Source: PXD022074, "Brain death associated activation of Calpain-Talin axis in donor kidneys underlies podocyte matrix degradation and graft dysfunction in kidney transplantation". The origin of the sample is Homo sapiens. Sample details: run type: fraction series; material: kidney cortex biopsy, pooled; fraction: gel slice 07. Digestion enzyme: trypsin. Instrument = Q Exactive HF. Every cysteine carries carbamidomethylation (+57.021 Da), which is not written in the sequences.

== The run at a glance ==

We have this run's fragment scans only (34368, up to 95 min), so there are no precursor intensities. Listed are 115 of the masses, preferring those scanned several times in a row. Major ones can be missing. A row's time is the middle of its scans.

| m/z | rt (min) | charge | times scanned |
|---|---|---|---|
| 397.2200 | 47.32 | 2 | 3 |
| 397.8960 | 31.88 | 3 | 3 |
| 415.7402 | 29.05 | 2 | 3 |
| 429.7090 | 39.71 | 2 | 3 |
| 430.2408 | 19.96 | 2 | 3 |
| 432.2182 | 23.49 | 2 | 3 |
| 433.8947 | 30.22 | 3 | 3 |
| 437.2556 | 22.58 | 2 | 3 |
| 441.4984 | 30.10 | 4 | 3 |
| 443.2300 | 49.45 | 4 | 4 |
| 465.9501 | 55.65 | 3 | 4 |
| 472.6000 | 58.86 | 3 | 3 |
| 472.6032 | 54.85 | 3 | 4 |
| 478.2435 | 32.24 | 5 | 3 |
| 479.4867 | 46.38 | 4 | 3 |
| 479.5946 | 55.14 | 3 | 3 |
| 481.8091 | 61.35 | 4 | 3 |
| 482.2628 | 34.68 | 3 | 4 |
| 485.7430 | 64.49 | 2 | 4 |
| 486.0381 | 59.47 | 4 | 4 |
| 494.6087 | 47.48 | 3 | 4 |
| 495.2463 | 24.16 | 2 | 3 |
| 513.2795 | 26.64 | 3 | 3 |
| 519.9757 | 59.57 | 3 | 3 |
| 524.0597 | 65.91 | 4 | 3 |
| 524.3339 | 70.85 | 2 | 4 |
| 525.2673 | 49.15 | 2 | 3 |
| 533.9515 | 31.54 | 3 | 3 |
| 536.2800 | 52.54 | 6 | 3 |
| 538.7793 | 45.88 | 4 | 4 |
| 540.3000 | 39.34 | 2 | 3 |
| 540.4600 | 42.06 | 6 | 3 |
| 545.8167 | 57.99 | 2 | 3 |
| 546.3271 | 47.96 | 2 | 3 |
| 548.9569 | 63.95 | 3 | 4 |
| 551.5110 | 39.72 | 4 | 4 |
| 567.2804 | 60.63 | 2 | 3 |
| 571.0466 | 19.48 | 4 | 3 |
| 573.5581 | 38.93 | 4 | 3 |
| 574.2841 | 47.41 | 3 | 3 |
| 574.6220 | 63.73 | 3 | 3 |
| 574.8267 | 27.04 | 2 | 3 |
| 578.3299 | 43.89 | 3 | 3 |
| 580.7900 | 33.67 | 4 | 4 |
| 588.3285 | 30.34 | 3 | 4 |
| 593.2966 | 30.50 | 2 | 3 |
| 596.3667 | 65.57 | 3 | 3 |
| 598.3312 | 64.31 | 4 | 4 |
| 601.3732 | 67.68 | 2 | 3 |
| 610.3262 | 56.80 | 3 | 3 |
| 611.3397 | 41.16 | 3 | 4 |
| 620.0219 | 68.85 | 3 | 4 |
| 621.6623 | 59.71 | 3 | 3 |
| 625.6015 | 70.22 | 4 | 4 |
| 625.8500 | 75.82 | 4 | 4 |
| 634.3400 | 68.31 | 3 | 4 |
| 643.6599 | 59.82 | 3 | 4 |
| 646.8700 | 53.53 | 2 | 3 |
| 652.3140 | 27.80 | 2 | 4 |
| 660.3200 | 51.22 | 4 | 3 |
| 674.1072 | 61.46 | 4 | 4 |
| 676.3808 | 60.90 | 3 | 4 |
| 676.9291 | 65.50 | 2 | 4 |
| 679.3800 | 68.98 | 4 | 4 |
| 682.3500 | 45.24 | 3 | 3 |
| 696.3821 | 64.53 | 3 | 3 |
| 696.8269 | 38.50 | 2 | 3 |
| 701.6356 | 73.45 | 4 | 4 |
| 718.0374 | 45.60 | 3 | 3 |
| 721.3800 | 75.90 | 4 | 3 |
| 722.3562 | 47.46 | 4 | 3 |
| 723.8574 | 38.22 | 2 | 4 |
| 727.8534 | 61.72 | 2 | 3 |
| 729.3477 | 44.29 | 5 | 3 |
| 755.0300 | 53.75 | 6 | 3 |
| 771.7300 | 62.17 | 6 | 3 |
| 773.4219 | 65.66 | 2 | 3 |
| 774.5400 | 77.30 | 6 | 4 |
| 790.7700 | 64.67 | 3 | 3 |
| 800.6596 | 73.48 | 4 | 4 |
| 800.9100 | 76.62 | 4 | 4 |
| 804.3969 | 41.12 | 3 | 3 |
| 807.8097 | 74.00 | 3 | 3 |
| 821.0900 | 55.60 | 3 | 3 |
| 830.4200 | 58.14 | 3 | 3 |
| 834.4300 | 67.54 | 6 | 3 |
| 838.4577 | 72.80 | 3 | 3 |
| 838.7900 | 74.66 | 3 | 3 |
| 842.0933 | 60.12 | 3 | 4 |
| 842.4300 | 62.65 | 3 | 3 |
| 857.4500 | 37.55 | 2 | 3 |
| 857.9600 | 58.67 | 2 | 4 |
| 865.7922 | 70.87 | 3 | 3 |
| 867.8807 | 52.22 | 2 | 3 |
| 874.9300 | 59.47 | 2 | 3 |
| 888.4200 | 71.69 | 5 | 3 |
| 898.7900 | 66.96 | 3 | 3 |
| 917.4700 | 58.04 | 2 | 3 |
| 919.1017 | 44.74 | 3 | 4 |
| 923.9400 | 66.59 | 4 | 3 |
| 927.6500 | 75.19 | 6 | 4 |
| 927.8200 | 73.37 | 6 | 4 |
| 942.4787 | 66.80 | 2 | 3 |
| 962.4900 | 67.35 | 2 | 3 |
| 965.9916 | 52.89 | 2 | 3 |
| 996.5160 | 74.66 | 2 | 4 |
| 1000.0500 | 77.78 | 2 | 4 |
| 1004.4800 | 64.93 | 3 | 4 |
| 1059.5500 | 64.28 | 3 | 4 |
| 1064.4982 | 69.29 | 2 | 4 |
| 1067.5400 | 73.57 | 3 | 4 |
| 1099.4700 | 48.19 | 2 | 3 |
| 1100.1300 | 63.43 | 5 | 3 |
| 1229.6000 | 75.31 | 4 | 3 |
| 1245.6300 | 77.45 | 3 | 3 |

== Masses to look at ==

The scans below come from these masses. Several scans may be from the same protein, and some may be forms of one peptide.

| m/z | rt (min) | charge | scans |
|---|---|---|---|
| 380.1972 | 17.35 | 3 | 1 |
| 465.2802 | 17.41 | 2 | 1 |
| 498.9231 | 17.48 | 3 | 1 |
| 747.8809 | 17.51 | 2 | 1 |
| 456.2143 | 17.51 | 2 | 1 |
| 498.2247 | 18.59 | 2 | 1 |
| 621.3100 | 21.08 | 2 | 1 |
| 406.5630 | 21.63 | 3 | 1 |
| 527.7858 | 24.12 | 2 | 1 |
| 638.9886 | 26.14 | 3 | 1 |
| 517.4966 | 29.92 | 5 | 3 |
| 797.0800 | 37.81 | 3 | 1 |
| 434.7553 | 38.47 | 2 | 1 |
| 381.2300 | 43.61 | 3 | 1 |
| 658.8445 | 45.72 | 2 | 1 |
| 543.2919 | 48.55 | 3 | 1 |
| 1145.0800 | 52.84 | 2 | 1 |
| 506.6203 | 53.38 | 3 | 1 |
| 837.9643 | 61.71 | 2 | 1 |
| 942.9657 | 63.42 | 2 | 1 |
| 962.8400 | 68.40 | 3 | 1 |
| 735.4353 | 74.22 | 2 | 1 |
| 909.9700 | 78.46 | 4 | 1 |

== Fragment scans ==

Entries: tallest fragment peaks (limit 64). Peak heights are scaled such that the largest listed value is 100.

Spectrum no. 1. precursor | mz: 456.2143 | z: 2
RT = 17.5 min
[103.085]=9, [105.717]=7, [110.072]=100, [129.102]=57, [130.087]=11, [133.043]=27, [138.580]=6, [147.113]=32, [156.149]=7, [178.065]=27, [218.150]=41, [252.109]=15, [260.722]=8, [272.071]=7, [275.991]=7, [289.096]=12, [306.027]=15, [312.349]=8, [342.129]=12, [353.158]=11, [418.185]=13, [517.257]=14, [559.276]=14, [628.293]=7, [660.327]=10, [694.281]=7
Best match: HNTPEDAK
Conf.: very high
Could also be: none
Source protein: Dolichyl-diphosphooligosaccharide--protein glycosyltransferase subunit STT3A (STT3A, P46977)
Assigned peaks: 110.07 H immonium; 129.10 y1-H2O; 130.09 y1-NH3; 147.11 y1; 218.15 y2; 252.11 b2; 342.13 internal PED; 353.16 b3; 559.28 y5; 660.33 y6; 694.28 b6

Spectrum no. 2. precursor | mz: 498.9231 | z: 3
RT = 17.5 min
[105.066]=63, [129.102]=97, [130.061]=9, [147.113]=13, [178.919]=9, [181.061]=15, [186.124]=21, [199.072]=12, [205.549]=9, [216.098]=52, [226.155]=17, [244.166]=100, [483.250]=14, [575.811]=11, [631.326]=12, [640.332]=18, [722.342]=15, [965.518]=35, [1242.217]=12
Best match: SQEGKPKEHTEPK
Conf.: high
Could also be: none
Source protein: Calpastatin (CAST, P20810)
Assigned peaks: 129.10 y1-H2O; 147.11 y1; 186.12 internal GK; 199.07 b2-NH3; 216.10 b2; 226.16 y2-H2O; 244.17 y2; 483.25 y8++; 575.81 y10++; 631.33 y11-H2O++; 640.33 y11++; 722.34 y6-H2O; 965.52 y8

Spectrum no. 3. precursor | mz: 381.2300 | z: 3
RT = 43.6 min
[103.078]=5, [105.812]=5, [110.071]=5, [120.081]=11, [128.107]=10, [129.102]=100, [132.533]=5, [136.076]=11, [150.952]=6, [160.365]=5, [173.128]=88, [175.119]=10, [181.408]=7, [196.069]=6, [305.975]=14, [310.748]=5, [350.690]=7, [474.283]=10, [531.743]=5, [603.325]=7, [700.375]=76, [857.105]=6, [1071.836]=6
Best match: SIIKPEWIR
Conf.: very high
Could also be: none
Source protein: Ubiquitin-protein ligase E3B (UBE3B, Q7Z3V4)
Assigned peaks: 173.13 a2; 175.12 y1; 350.69 y5++; 474.28 y3; 603.33 y4; 700.38 y5

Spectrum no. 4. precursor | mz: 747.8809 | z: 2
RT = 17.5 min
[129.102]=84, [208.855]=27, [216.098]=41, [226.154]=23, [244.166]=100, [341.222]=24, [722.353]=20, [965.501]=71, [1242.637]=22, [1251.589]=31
The same neutral mass as scan 2, in a different charge state and at about the same time. Recurring here: scan 2's b2, y2 and y8.
Best match: SQEGKPKEHTEPK
Conf.: high
Could also be: none
Source protein: Calpastatin (CAST, P20810)
Assigned peaks: 129.10 y1-H2O; 216.10 b2; 226.15 y2-H2O; 244.17 y2; 722.35 y6-H2O; 965.50 y8; 1251.59 b11

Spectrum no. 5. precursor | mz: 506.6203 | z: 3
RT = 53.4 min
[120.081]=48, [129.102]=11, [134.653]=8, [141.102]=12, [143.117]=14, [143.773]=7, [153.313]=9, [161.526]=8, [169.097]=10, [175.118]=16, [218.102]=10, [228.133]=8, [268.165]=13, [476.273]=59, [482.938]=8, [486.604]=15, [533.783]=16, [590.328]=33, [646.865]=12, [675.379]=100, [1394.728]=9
Best match: APGLLDSLYGTVRR
Conf.: high
Could also be: none
Source protein: Prominin-2 (PROM2, Q8N271)
Assigned peaks: 141.10 a2; 169.10 b2; 175.12 y1; 268.17 internal PGL; 476.27 y8++; 482.94 y13+++; 533.78 y9++; 590.33 y10++; 646.87 y11++; 675.38 y12++

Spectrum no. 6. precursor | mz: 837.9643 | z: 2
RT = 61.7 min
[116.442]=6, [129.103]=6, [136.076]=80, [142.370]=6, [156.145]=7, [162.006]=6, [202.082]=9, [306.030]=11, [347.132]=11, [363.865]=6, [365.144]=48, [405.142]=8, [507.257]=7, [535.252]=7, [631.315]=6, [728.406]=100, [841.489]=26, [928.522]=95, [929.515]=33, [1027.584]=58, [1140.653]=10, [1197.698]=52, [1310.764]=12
Best match: NSYLGLVSLPAASVAGR
Conf.: very high
Could also be: none
Source protein: Disabled homolog 2-interacting protein (DAB2IP, Q5VWQ8)
Assigned peaks: 136.08 Y immonium; 202.08 b2; 347.13 b3-H2O; 365.14 b3; 507.26 a5; 535.25 b5; 631.32 b6-NH3; 728.41 y8; 841.49 y9; 928.52 y10; 929.52 b9-H2O; 1027.58 y11; 1140.65 y12; 1197.70 y13; 1310.76 y14

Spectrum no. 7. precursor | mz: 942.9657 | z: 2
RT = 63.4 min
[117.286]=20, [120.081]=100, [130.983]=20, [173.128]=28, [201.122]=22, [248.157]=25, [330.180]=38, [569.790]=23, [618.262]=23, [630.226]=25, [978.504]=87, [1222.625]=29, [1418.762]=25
Best match: VTFEEGPFPCNFVLTK
Conf.: high
Could also be: none
Source protein: Probable carboxypeptidase X1 (CPXM1, Q96SM3)
Assigned peaks: 120.08 F immonium; 173.13 a2; 201.12 b2; 248.16 y2; 330.18 b3-H2O; 978.50 y8; 1222.63 y10

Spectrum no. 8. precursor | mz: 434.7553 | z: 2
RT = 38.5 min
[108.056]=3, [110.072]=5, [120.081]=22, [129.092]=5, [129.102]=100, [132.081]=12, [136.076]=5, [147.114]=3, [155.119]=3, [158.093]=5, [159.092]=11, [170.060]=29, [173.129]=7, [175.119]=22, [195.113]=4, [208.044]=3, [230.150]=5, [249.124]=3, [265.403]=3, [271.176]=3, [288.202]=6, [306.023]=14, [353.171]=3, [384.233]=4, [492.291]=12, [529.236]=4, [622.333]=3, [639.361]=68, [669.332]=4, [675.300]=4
Best match: TKFGFLR
Conf.: very high
Could also be: none
Source protein: Dolichyl-diphosphooligosaccharide--protein glycosyltransferase subunit STT3A (STT3A, P46977)
Assigned peaks: 120.08 F immonium; 158.09 y1-NH3; 175.12 y1; 230.15 b2; 271.18 y2-NH3; 288.20 y2; 384.23 y6++; 492.29 y4; 622.33 y5-NH3; 639.36 y5

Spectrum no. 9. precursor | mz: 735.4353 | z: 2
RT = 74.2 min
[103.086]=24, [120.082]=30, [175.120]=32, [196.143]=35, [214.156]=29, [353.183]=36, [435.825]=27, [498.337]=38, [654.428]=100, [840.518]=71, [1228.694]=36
Best match: QLQFLWGVPLIR
Conf.: high
Could also be: none
Source protein: Ubiquitin-protein ligase E3B (UBE3B, Q7Z3V4)
Assigned peaks: 120.08 F immonium; 175.12 y1; 214.16 a2; 353.18 b3-NH3; 498.34 y4; 654.43 y6; 840.52 y7

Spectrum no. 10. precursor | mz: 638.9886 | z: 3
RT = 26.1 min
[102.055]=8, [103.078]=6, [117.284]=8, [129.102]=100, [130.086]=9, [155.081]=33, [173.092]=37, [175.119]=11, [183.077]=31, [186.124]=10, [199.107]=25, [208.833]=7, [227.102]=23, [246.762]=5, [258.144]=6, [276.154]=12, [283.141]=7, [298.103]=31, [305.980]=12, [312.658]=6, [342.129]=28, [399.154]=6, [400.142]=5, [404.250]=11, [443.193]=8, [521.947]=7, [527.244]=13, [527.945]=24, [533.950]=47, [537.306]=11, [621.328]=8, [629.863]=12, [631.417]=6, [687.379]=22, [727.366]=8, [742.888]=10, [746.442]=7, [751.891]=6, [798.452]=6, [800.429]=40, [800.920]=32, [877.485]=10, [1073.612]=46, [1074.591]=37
Best match: EADPEDGKPVMDKVKEK
Conf.: very high
Could also be: none
Source protein: Calpastatin (CAST, P20810)
Assigned peaks: 102.06 a1; 129.10 y1-H2O; 130.09 y1-NH3; 173.09 a2; 183.08 b2-H2O; 258.14 y2-H2O; 276.15 y2; 298.10 b3-H2O; 342.13 internal DPE; 399.15 internal PEDG; 404.25 y3; 443.19 internal PVMD; 527.24 internal PEDGK; 533.95 y14+++; 537.31 y9++; 629.86 y11++; 631.42 y5; 687.38 y12++; 742.89 y13-H2O++; 746.44 y6; 751.89 y13++; 800.43 y14++; 877.49 y7; 1073.61 y9

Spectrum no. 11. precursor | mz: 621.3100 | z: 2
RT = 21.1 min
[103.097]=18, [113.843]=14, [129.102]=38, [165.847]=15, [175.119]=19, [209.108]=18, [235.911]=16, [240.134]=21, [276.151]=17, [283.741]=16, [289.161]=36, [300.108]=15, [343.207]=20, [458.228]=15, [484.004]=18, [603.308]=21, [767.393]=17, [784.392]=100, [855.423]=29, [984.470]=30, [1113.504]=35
Best match: KEEAPQSEAPR
Conf.: very high
Could also be: none
Source protein: Protein ITPRID2 (ITPRID2, P28290)
Assigned peaks: 175.12 y1; 240.13 b2-H2O; 343.21 y3; 458.23 b4; 784.39 y7; 855.42 y8; 984.47 y9; 1113.50 y10

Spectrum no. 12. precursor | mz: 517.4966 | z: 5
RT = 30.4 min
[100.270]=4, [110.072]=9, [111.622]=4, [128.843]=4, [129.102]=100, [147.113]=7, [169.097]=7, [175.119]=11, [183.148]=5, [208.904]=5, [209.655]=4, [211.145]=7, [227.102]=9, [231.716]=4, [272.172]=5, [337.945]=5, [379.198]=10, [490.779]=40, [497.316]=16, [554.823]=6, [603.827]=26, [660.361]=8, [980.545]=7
Best match: LKPATDKDGKPLLPEPEEKPKPR
Conf.: high
Could also be: none
Source protein: Calpastatin (CAST, P20810)
Assigned peaks: 175.12 y1; 272.17 y2; 490.78 y8++; 497.32 y4; 603.83 y10++; 660.36 y11++; 980.55 y8

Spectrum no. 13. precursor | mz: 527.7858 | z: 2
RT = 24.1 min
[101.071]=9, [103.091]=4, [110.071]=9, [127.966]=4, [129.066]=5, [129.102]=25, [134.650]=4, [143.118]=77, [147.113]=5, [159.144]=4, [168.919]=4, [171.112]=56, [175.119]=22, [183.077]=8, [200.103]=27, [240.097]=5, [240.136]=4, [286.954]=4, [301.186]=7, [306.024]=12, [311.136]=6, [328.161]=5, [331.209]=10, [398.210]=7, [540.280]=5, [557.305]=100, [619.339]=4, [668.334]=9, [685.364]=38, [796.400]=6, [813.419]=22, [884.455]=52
Best match: AVAQQPEGVR
Conf.: very high
Could also be: none
Source protein: Prominin-2 (PROM2, Q8N271)
Assigned peaks: 101.07 Q immonium; 143.12 a2; 171.11 b2; 175.12 y1; 200.10 internal AQ; 328.16 internal AQQ; 331.21 y3; 398.21 y7-H2O++; 540.28 y5-NH3; 557.31 y5; 668.33 y6-NH3; 685.36 y6; 796.40 y7-NH3; 813.42 y7; 884.46 y8

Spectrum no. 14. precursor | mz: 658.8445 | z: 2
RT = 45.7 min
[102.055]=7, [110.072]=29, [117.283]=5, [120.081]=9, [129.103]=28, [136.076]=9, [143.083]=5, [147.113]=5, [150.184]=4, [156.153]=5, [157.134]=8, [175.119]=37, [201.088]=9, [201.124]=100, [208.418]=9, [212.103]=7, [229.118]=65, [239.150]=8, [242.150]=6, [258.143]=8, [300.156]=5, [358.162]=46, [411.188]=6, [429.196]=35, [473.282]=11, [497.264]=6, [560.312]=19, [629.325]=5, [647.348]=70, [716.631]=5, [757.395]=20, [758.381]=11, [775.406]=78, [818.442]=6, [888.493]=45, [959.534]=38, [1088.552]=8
Best match: DLEALQSSGLQR
Conf.: very high
Could also be: none
Source protein: Prominin-2 (PROM2, Q8N271)
Assigned peaks: 102.06 E immonium; 175.12 y1; 201.09 internal EA; 201.12 a2; 229.12 b2; 242.15 internal LQ; 258.14 internal SGL; 358.16 b3; 411.19 b4-H2O; 429.20 b4; 473.28 y4; 560.31 y5; 629.33 y6-H2O; 647.35 y6; 757.40 y7-H2O; 758.38 y7-NH3; 775.41 y7; 888.49 y8; 959.53 y9; 1088.55 y10

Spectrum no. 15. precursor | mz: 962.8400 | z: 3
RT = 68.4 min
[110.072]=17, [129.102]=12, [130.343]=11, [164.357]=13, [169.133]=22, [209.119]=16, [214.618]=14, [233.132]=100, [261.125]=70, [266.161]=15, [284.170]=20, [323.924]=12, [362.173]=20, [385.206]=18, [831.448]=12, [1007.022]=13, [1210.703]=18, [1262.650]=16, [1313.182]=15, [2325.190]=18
Best match: M[Oxidation]ITSAAGIISLLDEDEPQLKEFALHK at M+1
Conf.: low
Could also be: none
Source protein: 26S proteasome non-ATPase regulatory subunit 1 (PSMD1, Q99460), if the peptide is right
Assigned peaks: 110.07 H immonium; 129.10 y1-H2O; 233.13 a2; 261.13 b2; 266.16 y2-H2O; 284.17 y2; 362.17 b3; 385.21 b4-CH4SO; 1262.65 y23++; 1313.18 y24++

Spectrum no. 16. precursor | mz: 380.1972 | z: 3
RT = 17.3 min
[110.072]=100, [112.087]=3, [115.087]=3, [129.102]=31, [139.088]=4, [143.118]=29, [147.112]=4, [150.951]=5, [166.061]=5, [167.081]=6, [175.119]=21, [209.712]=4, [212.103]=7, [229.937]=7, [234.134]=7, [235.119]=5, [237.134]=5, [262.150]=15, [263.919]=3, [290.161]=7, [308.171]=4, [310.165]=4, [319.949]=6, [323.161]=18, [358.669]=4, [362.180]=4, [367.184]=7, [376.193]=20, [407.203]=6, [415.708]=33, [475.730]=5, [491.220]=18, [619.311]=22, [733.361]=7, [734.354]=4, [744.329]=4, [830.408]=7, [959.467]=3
Best match: AVHPNKDNSR at M+1
Conf.: very high
Could also be: none
Source protein: Disabled homolog 2-interacting protein (DAB2IP, Q5VWQ8)
Assigned peaks: 110.07 H immonium; 112.09 R-NH3 immonium; 143.12 a2; 175.12 y1; 212.10 internal PN; 235.12 internal HP; 237.13 internal VH; 262.15 y2; 290.16 b3-H2O; 308.17 b3; 323.16 y8+++; 358.67 y6-NH3++; 367.18 y6++; 376.19 y3; 415.71 y7++; 491.22 y4; 619.31 y5; 733.36 y6; 830.41 y7

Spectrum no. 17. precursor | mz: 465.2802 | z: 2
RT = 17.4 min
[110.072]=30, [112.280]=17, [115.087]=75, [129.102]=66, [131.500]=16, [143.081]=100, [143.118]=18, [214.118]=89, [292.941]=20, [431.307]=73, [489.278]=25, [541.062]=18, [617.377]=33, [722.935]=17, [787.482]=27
Best match: AAAVADKRK
Conf.: very high
Could also be: none
Source protein: Protein ITPRID2 (ITPRID2, P28290)
Assigned peaks: 115.09 a2; 129.10 y1-H2O; 143.08 b2; 214.12 b3; 431.31 y3; 617.38 y5; 787.48 y7

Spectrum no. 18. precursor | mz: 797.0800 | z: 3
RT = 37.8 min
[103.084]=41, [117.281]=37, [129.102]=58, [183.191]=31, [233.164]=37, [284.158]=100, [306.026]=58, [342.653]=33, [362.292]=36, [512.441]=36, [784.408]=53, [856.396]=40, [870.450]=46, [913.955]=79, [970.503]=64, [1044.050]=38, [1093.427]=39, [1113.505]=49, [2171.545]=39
Best match: STIFISPSSVKKEEAPQSEAPR at M+1
Conf.: high
Could also be: none
Source protein: Protein ITPRID2 (ITPRID2, P28290)
Assigned peaks: 284.16 b3-H2O; 784.41 y7; 870.45 y16++; 913.96 y17++; 970.50 y18++; 1044.05 y19++; 1113.51 y10

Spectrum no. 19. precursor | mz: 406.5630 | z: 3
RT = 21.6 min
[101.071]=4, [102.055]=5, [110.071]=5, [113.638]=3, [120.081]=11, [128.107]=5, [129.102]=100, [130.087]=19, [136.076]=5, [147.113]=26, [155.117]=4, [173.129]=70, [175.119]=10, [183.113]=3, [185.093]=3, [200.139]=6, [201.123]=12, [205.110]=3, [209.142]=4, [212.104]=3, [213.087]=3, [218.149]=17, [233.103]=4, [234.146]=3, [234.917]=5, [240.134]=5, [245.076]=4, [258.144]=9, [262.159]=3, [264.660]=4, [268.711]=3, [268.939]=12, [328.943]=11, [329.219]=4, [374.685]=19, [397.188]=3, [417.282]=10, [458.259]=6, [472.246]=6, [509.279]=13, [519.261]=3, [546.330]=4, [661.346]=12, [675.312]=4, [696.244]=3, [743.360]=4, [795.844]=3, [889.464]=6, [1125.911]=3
Best match: SIKEVDEAKAK
Conf.: very high
Could also be: none
Source protein: Calpastatin (CAST, P20810)
Assigned peaks: 102.06 E immonium; 129.10 y1-H2O; 130.09 y1-NH3; 147.11 y1; 173.13 a2; 183.11 b2-H2O; 200.14 y2-H2O; 201.12 b2; 209.14 y4++; 218.15 y2; 240.13 internal KE-H2O; 245.08 internal DE; 258.14 internal KE; 264.66 y5-H2O++; 329.22 b3; 417.28 y4; 458.26 b4; 509.28 y9++; 546.33 y5; 661.35 y6; 889.46 y8

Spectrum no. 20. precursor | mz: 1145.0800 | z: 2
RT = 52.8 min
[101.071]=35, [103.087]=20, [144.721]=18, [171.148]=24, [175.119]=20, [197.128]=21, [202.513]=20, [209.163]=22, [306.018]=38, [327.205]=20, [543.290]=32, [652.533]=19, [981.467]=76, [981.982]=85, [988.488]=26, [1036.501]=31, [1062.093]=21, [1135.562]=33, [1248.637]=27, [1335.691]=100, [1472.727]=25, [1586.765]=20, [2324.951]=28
Best match: VVQPMFNHSIFTSAVSPAAER at M+1
Conf.: high
Could also be: none
Source protein: Isoform 2 of Electrogenic sodium bicarbonate cotransporter 1 (SLC4A4, Q9Y6R1-2) (or a close relative)
Assigned peaks: 101.07 Q immonium; 171.15 a2; 175.12 y1; 327.21 b3; 543.29 y5; 981.47 y18++; 988.49 y10; 1036.50 y19-H2O++; 1135.56 y11; 1248.64 y12; 1335.69 y13; 1472.73 y14; 1586.77 y15

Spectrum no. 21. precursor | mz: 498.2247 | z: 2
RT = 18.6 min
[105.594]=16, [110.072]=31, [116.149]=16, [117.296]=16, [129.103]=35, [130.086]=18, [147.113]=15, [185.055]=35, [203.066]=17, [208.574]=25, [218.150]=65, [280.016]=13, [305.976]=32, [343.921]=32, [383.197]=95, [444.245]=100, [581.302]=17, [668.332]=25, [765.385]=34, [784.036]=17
Best match: DDPSHPEAK
Conf.: very high
Could also be: none
Source protein: Prominin-2 (PROM2, Q8N271)
Assigned peaks: 110.07 H immonium; 129.10 y1-H2O; 130.09 y1-NH3; 147.11 y1; 203.07 a2; 218.15 y2; 383.20 y7++; 444.25 y4; 581.30 y5; 668.33 y6; 765.39 y7

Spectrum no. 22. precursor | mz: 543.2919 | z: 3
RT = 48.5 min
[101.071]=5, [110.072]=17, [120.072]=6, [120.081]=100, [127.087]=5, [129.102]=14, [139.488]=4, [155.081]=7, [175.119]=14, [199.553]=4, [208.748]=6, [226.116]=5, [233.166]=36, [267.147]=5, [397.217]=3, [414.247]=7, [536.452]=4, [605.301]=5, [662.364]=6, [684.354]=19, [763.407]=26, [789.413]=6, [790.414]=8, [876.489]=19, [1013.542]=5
Best match: FLGPAEHLTFTPAAR
Conf.: very high
Could also be: none
Source protein: Prominin-2 (PROM2, Q8N271)
Assigned peaks: 110.07 H immonium; 120.08 F immonium; 127.09 internal GP-CO; 155.08 internal GP; 175.12 y1; 226.12 internal GPA; 233.17 a2; 397.22 b4-H2O; 414.25 y4; 662.36 y6; 684.35 y13++; 763.41 y7; 876.49 y8; 1013.54 y9

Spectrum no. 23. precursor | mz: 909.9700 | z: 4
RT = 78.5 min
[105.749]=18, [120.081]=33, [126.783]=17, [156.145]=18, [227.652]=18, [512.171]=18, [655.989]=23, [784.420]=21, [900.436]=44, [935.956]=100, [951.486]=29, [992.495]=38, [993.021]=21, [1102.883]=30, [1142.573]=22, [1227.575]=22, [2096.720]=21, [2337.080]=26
Best match: SLEPPLFPPDLFGELLASSELEATAERVEHVSR at M+1
Conf.: low
Could also be: none
Source protein: Rho GTPase-activating protein 4 (ARHGAP4, P98171), if the peptide is right
Assigned peaks: 120.08 F immonium; 784.42 b7; 900.44 y16++; 935.96 y17++; 951.49 y26+++; 992.50 y18++; 1102.88 y30+++

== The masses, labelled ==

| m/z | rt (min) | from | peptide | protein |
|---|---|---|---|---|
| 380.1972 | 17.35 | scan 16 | AVHPNKDNSR at M+1 | DAB2IP |
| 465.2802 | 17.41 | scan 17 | AAAVADKRK | ITPRID2 |
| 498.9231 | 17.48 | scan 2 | SQEGKPKEHTEPK | CAST |
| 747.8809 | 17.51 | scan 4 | SQEGKPKEHTEPK | CAST |
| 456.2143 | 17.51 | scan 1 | HNTPEDAK | STT3A |
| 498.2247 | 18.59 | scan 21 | DDPSHPEAK | PROM2 |
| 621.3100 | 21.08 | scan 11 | KEEAPQSEAPR | ITPRID2 |
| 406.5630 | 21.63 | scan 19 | SIKEVDEAKAK | CAST |
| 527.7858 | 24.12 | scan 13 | AVAQQPEGVR | PROM2 |
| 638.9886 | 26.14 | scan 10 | EADPEDGKPVMDKVKEK | CAST |
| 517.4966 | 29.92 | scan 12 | LKPATDKDGKPLLPEPEEKPKPR | CAST |
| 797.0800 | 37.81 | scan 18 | STIFISPSSVKKEEAPQSEAPR at M+1 | ITPRID2 |
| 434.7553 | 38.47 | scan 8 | TKFGFLR | STT3A |
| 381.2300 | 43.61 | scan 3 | SIIKPEWIR | UBE3B |
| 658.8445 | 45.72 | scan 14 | DLEALQSSGLQR | PROM2 |
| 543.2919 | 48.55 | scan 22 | FLGPAEHLTFTPAAR | PROM2 |
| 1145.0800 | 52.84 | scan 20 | VVQPMFNHSIFTSAVSPAAER at M+1 | SLC4A4 (or a close relative) |
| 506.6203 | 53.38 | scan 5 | APGLLDSLYGTVRR | PROM2 |
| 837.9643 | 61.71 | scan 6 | NSYLGLVSLPAASVAGR | DAB2IP |
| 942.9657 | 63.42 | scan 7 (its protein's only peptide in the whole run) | VTFEEGPFPCNFVLTK | CPXM1 (rests on one peptide) |
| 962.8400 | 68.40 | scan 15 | M[Oxidation]ITSAAGIISLLDEDEPQLKEFALHK at M+1 (uncertain) | PSMD1, if the peptide is right |
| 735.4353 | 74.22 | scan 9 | QLQFLWGVPLIR | UBE3B |
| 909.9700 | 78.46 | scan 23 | SLEPPLFPPDLFGELLASSELEATAERVEHVSR at M+1 (uncertain) | ARHGAP4, if the peptide is right |

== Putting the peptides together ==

- Scans 1 and 8: 2 peptides of Dolichyl-diphosphooligosaccharide--protein glycosyltransferase subunit STT3A (STT3A, P46977). These scans cover residues 2-8 and 514-521 of its 705 residues.
- Scans 2, 4, 10, 12 and 19: 4 peptides of Calpastatin (CAST, P20810). These scans cover residues 52-64, 311-321, 341-363 and 445-461 of its 708 residues.
- Scans 3 and 9: 2 peptides of Ubiquitin-protein ligase E3B (UBE3B, Q7Z3V4). These scans cover residues 384-395 and 905-913 of its 1068 residues.
- Scans 5, 13, 14, 21 and 22: 5 peptides of Prominin-2 (PROM2, Q8N271). These scans cover residues 32-46, 56-69, 376-385, 458-466 and 605-616 of its 834 residues.
- Scans 6 and 16: 2 peptides of Disabled homolog 2-interacting protein (DAB2IP, Q5VWQ8). These scans cover residues 200-209 and 288-304 of its 1189 residues.
- Scans 11, 17 and 18: 3 peptides of Protein ITPRID2 (ITPRID2, P28290). These scans cover residues 582-590 and 798-819 of its 1259 residues.